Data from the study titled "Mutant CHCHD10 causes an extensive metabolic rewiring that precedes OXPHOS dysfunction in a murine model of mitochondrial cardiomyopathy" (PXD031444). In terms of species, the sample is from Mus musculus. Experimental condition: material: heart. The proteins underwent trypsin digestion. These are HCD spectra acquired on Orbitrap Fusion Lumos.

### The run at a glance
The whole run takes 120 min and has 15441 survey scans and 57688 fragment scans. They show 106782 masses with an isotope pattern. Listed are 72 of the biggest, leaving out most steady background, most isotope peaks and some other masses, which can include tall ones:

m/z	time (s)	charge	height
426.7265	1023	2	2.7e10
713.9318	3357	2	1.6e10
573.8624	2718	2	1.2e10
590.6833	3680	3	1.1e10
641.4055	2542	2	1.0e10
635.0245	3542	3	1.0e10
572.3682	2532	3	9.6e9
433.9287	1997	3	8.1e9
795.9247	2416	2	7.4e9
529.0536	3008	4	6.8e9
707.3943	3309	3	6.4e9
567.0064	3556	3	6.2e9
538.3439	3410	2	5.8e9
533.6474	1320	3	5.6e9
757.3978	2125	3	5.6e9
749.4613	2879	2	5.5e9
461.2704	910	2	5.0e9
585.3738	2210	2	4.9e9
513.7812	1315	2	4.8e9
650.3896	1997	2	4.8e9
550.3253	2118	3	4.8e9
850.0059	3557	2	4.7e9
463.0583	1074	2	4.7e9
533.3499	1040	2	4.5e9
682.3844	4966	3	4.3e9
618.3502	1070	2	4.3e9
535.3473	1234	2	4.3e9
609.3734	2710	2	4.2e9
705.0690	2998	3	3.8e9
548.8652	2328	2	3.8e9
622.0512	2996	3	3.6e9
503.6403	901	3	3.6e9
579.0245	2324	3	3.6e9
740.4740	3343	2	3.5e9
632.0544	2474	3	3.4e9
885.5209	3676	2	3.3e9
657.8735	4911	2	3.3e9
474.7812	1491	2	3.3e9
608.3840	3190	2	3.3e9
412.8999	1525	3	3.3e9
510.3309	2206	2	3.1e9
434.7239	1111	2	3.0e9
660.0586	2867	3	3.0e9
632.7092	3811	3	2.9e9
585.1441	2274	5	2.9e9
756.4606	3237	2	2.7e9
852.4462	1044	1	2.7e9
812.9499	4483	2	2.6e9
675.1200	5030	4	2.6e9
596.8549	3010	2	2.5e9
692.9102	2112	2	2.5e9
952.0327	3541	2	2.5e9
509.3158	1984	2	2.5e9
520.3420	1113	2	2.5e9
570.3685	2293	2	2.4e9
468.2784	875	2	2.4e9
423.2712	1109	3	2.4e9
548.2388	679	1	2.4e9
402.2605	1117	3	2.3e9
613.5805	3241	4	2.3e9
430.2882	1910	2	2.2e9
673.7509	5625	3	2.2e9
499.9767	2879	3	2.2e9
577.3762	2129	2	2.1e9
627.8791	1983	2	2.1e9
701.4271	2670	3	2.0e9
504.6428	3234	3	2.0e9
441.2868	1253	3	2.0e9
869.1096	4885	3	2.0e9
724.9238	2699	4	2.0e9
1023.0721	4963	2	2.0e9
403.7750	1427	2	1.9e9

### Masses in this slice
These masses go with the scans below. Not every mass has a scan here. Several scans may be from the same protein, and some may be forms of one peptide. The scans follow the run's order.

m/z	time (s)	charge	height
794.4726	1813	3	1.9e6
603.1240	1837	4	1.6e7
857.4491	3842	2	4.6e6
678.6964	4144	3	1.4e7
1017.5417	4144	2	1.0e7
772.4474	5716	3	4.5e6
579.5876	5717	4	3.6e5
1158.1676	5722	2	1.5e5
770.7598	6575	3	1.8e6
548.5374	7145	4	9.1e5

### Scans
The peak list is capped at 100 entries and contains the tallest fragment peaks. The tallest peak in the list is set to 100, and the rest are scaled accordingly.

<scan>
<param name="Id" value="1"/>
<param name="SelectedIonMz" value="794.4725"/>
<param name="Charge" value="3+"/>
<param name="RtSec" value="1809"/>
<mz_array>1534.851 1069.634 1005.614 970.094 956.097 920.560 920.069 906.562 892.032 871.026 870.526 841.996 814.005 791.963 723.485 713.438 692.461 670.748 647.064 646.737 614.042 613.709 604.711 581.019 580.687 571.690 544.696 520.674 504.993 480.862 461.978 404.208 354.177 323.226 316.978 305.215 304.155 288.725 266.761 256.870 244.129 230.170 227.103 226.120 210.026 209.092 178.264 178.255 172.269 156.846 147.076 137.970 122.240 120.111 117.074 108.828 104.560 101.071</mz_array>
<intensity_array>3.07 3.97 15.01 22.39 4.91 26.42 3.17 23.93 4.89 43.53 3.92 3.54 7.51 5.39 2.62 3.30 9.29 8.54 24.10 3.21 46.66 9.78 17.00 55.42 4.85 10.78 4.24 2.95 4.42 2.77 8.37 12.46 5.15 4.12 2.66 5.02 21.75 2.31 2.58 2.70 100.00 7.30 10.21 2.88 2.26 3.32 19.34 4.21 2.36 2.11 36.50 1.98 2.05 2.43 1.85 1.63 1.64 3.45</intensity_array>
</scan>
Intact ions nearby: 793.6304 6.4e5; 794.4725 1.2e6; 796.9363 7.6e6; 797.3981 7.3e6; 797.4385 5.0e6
Proposed peptide: [TMTpro]-K[TMTpro]VK[TMTpro]DENNVVAQPQ
Confidence: near certain, 99%
From: Zinc-alpha-2-glycoprotein (Azgp1, Q64726)
Marked peaks:
* 244.13 = y2
* 871.03 = b7^2+
* 147.08 = y1
* 920.56 = b8^2+
* 970.09 = b9^2+
* 1005.61 = b10^2+
* 227.10 = y2-NH3
* 692.46 = b4^2+
* 814.01 = b6^2+
* 354.18 = y3-H2O
* 305.22 = tag ion
* 1069.63 = b11^2+
* 101.07 = immonium Q
* 226.12 = y2-H2O

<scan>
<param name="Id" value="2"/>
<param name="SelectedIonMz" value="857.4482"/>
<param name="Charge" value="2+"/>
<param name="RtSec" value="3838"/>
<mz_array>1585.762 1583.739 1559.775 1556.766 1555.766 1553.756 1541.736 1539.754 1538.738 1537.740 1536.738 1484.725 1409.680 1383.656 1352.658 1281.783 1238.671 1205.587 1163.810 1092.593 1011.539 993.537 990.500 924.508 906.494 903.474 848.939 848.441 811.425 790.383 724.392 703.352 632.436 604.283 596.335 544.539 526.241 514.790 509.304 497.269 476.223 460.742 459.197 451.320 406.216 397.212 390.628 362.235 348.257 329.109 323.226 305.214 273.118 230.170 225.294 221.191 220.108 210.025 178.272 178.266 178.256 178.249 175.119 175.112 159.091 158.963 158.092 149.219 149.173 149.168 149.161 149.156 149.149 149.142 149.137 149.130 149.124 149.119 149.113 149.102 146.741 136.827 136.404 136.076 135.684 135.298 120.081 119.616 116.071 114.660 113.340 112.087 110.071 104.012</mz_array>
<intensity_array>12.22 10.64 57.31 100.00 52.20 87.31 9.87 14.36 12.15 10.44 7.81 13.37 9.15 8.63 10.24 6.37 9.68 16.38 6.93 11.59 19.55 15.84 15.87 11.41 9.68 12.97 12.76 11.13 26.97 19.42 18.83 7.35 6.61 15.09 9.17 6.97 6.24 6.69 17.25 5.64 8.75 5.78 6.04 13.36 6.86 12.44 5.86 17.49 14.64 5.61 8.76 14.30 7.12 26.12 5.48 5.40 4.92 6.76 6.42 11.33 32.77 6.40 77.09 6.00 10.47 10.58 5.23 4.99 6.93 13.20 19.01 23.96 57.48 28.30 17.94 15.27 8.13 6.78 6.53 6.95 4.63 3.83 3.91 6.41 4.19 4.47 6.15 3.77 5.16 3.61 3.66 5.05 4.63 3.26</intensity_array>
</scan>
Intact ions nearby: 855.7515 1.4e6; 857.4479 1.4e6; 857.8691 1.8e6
Proposed peptide: [TMTpro]-GFSQSLSVQWDR
Confidence: near certain, 99%
From: Zinc-alpha-2-glycoprotein (Azgp1, Q64726)
Marked peaks:
* 175.12 = y1
* 811.43 = b5
* 1011.54 = b7
* 790.38 = y6
* 724.39 = b4
* 362.24 = b1
* 509.30 = b2
* 1205.59 = y10
* 990.50 = y8
* 993.54 = b7-H2O
* 604.28 = y4
* 305.21 = tag ion
* 903.47 = y7
* 848.94 = prec-NH3^2+
* 1092.59 = b8-H2O
* 924.51 = b6
* 848.44 = prec-H2O^2+
* 159.09 = immonium W
* 1352.66 = y11
* 906.49 = b6-H2O
* 1238.67 = b9
* 596.34 = b3
* 476.22 = y3
* 703.35 = y5
* 273.12 = y2-NH3
* 120.08 = immonium F
* 459.20 = y3-NH3
* 158.09 = y1-NH3
* 112.09 = immonium R-NH3

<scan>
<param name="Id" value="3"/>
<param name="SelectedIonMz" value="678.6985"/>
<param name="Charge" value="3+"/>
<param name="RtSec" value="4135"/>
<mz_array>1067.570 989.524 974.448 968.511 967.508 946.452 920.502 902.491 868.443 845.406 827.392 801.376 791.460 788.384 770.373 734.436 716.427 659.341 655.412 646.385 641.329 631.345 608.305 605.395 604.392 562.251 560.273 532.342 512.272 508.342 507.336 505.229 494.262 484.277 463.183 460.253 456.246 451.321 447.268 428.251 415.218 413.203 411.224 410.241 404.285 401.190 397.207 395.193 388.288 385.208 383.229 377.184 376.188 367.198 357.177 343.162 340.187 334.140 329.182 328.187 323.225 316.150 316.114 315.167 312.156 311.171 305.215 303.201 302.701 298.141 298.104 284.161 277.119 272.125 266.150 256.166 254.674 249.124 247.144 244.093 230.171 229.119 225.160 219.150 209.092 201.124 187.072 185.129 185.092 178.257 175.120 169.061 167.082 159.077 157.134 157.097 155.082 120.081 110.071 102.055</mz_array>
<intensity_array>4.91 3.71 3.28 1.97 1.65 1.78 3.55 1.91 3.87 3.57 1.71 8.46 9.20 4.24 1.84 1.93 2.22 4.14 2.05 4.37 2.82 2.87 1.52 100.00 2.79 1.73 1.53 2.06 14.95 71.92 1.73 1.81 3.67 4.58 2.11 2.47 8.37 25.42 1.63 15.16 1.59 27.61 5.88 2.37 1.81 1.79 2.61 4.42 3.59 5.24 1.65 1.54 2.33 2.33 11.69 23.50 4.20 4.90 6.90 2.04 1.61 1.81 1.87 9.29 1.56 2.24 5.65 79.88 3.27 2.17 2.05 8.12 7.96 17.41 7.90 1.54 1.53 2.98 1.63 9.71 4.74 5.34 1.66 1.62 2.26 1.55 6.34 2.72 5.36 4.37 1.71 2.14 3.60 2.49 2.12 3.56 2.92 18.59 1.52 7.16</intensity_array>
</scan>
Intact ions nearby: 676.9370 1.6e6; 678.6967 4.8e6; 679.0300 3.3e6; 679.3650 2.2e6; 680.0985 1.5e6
Proposed peptide: VGDAIPSVEVFEGEPGK[TMTpro]
Confidence: near certain, 99%
From: Peroxiredoxin-5, mitochondrial (Prdx5, P99029)
Marked peaks:
* 605.40 = y3
* 303.20 = y3^2+
* 508.34 = y2
* 413.20 = int. PSVE
* 451.32 = y1
* 343.16 = b4
* 120.08 = immonium F
* 272.13 = b3
* 428.25 = a5
* 512.27 = int. PSVEV
* 357.18 = int. GDAI
* 244.09 = int. GDA
* 315.17 = a4
* 791.46 = y5
* 456.25 = b5
* 284.16 = int. PSV
* 277.12 = int. FE
* 266.15 = int. PSV-H2O
* 102.06 = immonium E
* 187.07 = int. DA
* 305.22 = tag ion
* 185.09 = int. PS
* 229.12 = int. VE
* 1067.57 = y7
* 334.14 = int. FEG
* 659.34 = int. PSVEVF
* 868.44 = b9
* 167.08 = int. PS-H2O
* 157.10 = b2
* 920.50 = y6
* 249.12 = int. FE-CO
* 155.08 = int. PG
* 185.13 = int. AI
* 397.21 = int. DAIP
* 159.08 = int. DA-CO
* 376.19 = int. EVF
* 716.43 = y4-H2O
* 298.14 = int. SVE-H2O
* 157.13 = int. AI-CO
* 463.18 = int. FEGE
* 298.10 = int. EGE-H2O
* 328.19 = int. VEV
* 968.51 = b10 13C
* 734.44 = y4
* 902.49 = y6-H2O
* 316.11 = int. EGE
* 505.23 = int. EVFE
* 316.15 = int. SVE
* 967.51 = b10
* 247.14 = int. VF
* 219.15 = int. VF-CO
* 415.22 = int. SVEV
* 201.12 = int. VE-CO
* 254.67 = y2^2+

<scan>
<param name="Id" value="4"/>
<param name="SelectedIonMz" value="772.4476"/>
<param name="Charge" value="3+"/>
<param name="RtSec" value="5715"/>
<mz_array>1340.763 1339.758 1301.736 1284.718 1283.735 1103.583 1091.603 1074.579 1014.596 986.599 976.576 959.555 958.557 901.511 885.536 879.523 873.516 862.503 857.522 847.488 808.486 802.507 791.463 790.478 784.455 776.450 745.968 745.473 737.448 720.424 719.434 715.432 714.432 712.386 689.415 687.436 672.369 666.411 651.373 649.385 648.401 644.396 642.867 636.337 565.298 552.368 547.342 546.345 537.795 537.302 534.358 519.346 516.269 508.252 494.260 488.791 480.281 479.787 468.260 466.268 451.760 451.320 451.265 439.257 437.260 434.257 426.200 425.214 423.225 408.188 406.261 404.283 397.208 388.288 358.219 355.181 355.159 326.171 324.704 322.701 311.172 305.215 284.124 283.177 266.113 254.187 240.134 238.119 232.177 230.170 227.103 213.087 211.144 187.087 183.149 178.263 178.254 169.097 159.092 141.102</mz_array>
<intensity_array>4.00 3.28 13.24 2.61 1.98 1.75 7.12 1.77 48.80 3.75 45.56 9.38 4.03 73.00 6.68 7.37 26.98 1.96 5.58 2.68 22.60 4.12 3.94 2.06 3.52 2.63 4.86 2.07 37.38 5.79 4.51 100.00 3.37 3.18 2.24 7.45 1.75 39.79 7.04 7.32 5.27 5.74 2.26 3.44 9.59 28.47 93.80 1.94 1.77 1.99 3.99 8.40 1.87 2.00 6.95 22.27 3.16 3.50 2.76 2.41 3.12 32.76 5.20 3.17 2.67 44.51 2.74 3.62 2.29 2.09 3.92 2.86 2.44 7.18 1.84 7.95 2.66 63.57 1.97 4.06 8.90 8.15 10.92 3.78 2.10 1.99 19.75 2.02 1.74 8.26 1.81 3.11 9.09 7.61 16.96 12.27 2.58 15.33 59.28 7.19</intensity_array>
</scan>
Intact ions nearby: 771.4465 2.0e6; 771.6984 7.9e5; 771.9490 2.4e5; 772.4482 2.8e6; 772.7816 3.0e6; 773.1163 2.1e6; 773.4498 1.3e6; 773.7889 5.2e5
Proposed peptide: [TMTpro]-EIPAWIPLDPAAANTK[TMTpro]
Confidence: near certain, 99%
From: Zinc-alpha-2-glycoprotein (Azgp1, Q64726)
Marked peaks:
* 715.43 = b4
* 547.34 = b2
* 901.51 = b5
* 326.17 = int. PLD
* 159.09 = immonium W
* 1014.60 = b6
* 976.58 = y7
* 434.26 = b1
* 666.41 = y3
* 737.45 = y4
* 451.32 = y1
* 552.37 = y2
* 873.52 = a5
* 808.49 = y5
* 488.79 = y7^2+
* 240.13 = int. PAA
* 183.15 = int. IP-CO
* 169.10 = int. PA
* 1301.74 = y10
* 284.12 = int. DPA
* 565.30 = int. PLDPAA
* 959.56 = y7-NH3
* 211.14 = int. IP
* 311.17 = int. PAAA
* 519.35 = a2
* 305.22 = tag ion
* 687.44 = a4
* 879.52 = y6
* 649.39 = y3-NH3
* 141.10 = int. PA-CO
* 1091.60 = y8
* 651.37 = y10^2+
* 494.26 = int. PLDPA
* 720.42 = y4-NH3
* 644.40 = b3
* 648.40 = y3-H2O
* 719.43 = y4-H2O
* 958.56 = y7-H2O
* 1340.76 = b9 13C
* 534.36 = y2-H2O
* 791.46 = y5-NH3
* 406.26 = a1
* 986.60 = a6
* 425.21 = int. PAAAN
* 479.79 = y7-H2O^2+
* 1339.76 = b9
* 439.26 = int. IPLD
* 480.28 = y7-NH3^2+
* 213.09 = int. DP
* 468.26 = int. IPAW
* 355.16 = int. DPAA
* 1284.72 = y10-NH3
* 397.21 = int. LDPA
* 423.23 = int. PLDP
* 642.87 = y10-NH3^2+
* 790.48 = y5-H2O
* 537.30 = y8-H2O^2+
* 1283.74 = y10-H2O
* 324.70 = y3-H2O^2+
* 862.50 = y6-NH3
* 537.80 = y8-NH3^2+
* 1074.58 = y8-NH3

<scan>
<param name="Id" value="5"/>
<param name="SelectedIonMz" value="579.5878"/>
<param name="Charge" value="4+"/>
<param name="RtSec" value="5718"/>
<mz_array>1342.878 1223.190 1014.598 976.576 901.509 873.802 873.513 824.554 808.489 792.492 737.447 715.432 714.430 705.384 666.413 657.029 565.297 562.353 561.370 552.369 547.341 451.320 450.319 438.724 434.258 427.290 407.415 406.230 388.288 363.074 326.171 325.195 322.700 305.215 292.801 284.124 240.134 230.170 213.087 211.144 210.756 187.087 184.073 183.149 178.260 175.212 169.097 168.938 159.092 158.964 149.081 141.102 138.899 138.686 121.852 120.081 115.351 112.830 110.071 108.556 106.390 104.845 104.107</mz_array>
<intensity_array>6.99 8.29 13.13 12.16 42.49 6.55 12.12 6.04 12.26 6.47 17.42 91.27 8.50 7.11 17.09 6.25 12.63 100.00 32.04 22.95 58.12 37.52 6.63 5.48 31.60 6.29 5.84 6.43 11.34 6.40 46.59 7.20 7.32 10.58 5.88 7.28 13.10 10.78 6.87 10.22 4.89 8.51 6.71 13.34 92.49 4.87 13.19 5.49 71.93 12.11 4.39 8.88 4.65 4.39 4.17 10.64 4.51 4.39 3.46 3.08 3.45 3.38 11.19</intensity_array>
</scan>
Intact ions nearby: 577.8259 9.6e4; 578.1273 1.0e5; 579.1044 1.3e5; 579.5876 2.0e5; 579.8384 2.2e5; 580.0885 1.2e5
Same neutral mass as scan 4, at another charge and at about the same time. Shared peaks include that scan's b5, b6, y1, y2, y3, y4, y5 and y7.
Proposed peptide: [TMTpro]-EIPAWIPLDPAAANTK[TMTpro]
Confidence: near certain, 99%
From: Zinc-alpha-2-glycoprotein (Azgp1, Q64726)
Marked peaks:
* 715.43 = b4
* 159.09 = immonium W
* 547.34 = b2
* 326.17 = int. PLD
* 901.51 = b5
* 451.32 = y1
* 434.26 = b1
* 552.37 = y2
* 737.45 = y4
* 666.41 = y3
* 183.15 = int. IP-CO
* 169.10 = int. PA
* 1014.60 = b6
* 240.13 = int. PAA
* 565.30 = int. PLDPAA
* 808.49 = y5
* 976.58 = y7
* 873.51 = a5
* 305.22 = tag ion
* 211.14 = int. IP
* 141.10 = int. PA-CO
* 284.12 = int. DPA
* 325.20 = y3-NH3^2+
* 213.09 = int. DP

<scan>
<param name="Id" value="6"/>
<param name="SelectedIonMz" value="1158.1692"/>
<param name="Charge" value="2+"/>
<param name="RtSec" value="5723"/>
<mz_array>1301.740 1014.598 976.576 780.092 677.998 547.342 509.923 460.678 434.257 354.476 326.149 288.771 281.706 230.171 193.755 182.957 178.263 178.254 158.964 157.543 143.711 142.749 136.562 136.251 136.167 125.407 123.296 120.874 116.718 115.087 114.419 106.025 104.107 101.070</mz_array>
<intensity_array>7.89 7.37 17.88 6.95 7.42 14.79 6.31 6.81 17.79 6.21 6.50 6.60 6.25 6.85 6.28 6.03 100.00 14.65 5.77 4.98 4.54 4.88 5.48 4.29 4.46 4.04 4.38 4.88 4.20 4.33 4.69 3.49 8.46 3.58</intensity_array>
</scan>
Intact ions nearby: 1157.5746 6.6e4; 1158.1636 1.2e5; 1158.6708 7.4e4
Same neutral mass as scan 5, at another charge and at about the same time. Shared peaks include that scan's b1, b2, b6 and y7.
Proposed peptide: [TMTpro]-EIPAWIPLDPAAANTK[TMTpro]
Confidence: very likely, 90%
From: Zinc-alpha-2-glycoprotein (Azgp1, Q64726)
Marked peaks:
* 976.58 = y7
* 434.26 = b1
* 547.34 = b2
* 1301.74 = y10
* 1014.60 = b6

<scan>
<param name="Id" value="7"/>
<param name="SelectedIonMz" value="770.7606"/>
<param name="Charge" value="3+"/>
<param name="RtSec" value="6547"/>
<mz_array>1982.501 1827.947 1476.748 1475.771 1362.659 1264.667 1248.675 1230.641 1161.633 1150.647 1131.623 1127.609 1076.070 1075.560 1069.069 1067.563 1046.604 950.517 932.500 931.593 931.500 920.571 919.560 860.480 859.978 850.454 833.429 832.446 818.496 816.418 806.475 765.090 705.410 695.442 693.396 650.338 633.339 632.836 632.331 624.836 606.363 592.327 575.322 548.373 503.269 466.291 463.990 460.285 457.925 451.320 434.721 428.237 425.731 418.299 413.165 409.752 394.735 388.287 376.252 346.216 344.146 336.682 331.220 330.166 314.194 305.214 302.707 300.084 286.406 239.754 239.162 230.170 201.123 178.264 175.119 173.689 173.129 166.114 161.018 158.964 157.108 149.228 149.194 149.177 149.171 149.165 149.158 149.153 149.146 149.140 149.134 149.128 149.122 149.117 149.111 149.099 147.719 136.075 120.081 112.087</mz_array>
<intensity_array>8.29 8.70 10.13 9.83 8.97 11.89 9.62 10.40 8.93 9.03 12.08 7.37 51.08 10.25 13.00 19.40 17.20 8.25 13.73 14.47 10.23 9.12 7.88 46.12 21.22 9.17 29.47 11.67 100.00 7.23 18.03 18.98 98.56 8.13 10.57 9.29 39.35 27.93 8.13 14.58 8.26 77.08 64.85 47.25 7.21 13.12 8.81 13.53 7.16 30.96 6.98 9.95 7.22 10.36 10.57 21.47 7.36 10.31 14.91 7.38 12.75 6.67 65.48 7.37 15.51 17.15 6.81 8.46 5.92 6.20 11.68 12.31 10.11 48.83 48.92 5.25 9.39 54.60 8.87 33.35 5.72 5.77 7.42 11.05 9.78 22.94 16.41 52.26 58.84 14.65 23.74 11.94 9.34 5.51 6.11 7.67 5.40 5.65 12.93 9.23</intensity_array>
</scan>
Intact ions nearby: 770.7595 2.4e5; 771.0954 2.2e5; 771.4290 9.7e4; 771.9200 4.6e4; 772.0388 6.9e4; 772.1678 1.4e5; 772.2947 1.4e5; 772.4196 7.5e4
Proposed peptide: [TMTpro]-ATDLLLDDSLVSLFGN[Deamidated]RR
Confidence: near certain, 99%
From: Peroxiredoxin-5, mitochondrial (Prdx5, P99029)
Marked peaks:
* 818.50 = b5
* 705.41 = b4
* 592.33 = b3
* 331.22 = y2
* 575.32 = y10^2+
* 166.11 = y2^2+
* 175.12 = y1
* 633.34 = y11^2+ 13C
* 833.43 = y7-NH3
* 632.84 = y11^2+
* 859.98 = y15^2+
* 765.09 = prec-NH3^3+
* 1046.60 = b7
* 305.21 = tag ion
* 314.19 = y2-NH3
* 376.25 = b1
* 932.50 = y8-NH3
* 120.08 = immonium F
* 344.15 = int. LDD
* 1131.62 = y10-H2O
* 1264.67 = y11
* 832.45 = y7-H2O
* 201.12 = int. SL
* 428.24 = y3-H2O
* 1248.68 = b9
* 173.13 = int. SL-CO
* 650.34 = y5
* 112.09 = immonium R-NH3
* 850.45 = y7
* 1362.66 = y12-NH3
* 1161.63 = b8
* 330.17 = int. TDL
* 425.73 = y7^2+
* 503.27 = y4
* 157.11 = y1-H2O

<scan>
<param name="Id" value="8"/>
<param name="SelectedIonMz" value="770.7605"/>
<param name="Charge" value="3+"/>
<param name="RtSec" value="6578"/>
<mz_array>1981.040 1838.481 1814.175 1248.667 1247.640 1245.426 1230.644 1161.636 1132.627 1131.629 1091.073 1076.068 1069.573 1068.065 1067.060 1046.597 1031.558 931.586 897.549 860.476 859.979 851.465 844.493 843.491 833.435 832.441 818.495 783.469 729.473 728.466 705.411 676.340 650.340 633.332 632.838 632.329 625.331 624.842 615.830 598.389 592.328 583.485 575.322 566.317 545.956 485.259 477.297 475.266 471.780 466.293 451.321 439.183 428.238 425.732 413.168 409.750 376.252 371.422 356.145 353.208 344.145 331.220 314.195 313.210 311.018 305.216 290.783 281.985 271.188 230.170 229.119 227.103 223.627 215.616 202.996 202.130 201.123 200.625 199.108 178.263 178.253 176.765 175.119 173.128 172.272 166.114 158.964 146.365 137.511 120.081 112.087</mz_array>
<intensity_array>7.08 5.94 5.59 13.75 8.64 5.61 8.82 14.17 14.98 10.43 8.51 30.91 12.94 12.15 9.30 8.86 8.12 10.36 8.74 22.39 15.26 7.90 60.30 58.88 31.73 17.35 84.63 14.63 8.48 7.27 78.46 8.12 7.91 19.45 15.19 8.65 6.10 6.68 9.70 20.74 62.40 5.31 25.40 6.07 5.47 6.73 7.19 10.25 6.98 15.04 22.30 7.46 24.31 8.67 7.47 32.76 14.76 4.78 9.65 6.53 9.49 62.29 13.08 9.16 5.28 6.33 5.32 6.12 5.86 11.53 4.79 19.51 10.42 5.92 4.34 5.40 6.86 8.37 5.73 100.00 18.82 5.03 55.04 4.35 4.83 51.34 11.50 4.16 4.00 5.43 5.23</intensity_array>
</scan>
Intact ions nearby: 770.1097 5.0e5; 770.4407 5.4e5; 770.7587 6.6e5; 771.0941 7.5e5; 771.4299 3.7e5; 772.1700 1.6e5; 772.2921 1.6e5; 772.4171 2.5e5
The same precursor as scan 7. The peaks in common include scan 7's y1, y2, y2^2+, y5, y7^2+, y10^2+, y11^2+ and y15^2+.
Proposed peptide: [TMTpro]-ATDLLLDDSLVSLFGN[Deamidated]RR
Confidence: near certain, 99%
From: Peroxiredoxin-5, mitochondrial (Prdx5, P99029)
Marked peaks:
* 818.50 = b5
* 705.41 = b4
* 592.33 = b3
* 331.22 = y2
* 175.12 = y1
* 166.11 = y2^2+
* 833.44 = y7-NH3
* 575.32 = y10^2+
* 428.24 = y3-H2O
* 860.48 = y15^2+ 13C
* 832.44 = y7-H2O
* 859.98 = y15^2+
* 632.84 = y11^2+
* 376.25 = b1
* 1161.64 = b8
* 1248.67 = b9
* 314.20 = y2-NH3
* 1131.63 = y10-H2O
* 223.63 = y3^2+
* 931.59 = b6
* 475.27 = y8^2+
* 344.15 = int. LDD
* 313.21 = y2-H2O
* 1046.60 = b7
* 1230.64 = b9-H2O
* 425.73 = y7^2+
* 1247.64 = y11-NH3
* 650.34 = y5
* 851.47 = y15-NH3^2+
* 477.30 = b2
* 201.12 = int. SL
* 485.26 = y4-H2O
* 305.22 = tag ion
* 566.32 = y10-H2O^2+
* 120.08 = immonium F
* 112.09 = immonium R-NH3
* 229.12 = int. DL
* 173.13 = int. SL-CO

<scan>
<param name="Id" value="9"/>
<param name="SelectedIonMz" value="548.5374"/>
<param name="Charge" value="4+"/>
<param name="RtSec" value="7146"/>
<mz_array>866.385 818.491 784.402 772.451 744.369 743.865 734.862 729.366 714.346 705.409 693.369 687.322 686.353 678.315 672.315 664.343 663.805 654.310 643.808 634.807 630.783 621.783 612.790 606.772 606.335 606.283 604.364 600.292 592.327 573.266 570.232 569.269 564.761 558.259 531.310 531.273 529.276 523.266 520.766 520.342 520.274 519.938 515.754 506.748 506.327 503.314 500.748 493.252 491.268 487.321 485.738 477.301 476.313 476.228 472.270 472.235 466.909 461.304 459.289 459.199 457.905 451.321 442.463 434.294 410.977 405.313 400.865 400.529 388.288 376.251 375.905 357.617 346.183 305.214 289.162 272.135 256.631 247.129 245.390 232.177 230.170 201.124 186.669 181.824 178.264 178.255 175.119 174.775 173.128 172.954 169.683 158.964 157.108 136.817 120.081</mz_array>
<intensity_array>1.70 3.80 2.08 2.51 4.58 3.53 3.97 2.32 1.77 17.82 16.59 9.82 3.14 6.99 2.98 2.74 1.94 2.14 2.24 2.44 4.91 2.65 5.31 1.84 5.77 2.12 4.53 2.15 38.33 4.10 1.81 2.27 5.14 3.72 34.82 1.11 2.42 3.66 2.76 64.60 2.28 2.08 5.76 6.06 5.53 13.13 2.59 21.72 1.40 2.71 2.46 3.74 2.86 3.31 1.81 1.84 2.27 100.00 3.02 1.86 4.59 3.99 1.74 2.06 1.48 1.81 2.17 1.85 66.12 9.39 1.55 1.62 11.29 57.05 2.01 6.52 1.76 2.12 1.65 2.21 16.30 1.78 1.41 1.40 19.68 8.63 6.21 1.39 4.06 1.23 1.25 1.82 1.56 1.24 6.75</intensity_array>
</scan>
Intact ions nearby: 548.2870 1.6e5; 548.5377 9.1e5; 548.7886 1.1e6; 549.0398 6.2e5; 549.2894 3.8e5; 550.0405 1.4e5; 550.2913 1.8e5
Proposed peptide: no reliable match

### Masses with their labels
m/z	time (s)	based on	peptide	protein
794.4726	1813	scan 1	[TMTpro]-K[TMTpro]VK[TMTpro]DENNVVAQPQ	Azgp1
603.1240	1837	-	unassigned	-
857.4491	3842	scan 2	[TMTpro]-GFSQSLSVQWDR	Azgp1
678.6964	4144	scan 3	VGDAIPSVEVFEGEPGK[TMTpro]	Prdx5
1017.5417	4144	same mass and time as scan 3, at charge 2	VGDAIPSVEVFEGEPGK[TMTpro]	Prdx5
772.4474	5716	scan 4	[TMTpro]-EIPAWIPLDPAAANTK[TMTpro]	Azgp1
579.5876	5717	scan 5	[TMTpro]-EIPAWIPLDPAAANTK[TMTpro]	Azgp1
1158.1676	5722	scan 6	[TMTpro]-EIPAWIPLDPAAANTK[TMTpro]	Azgp1
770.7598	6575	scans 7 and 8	[TMTpro]-ATDLLLDDSLVSLFGN[Deamidated]RR	Prdx5
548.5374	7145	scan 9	unassigned	-

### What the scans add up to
- Scans 1, 2, 4, 5 and 6: 3 peptides of Zinc-alpha-2-glycoprotein (Azgp1, Q64726). These scans cover residues 145-160, 281-292 and 295-307 of its 307 residues.
- Scans 3, 7 and 8: 2 peptides of Peroxiredoxin-5, mitochondrial (Prdx5, P99029). These scans cover residues 54-70 and 156-173 of its 210 residues.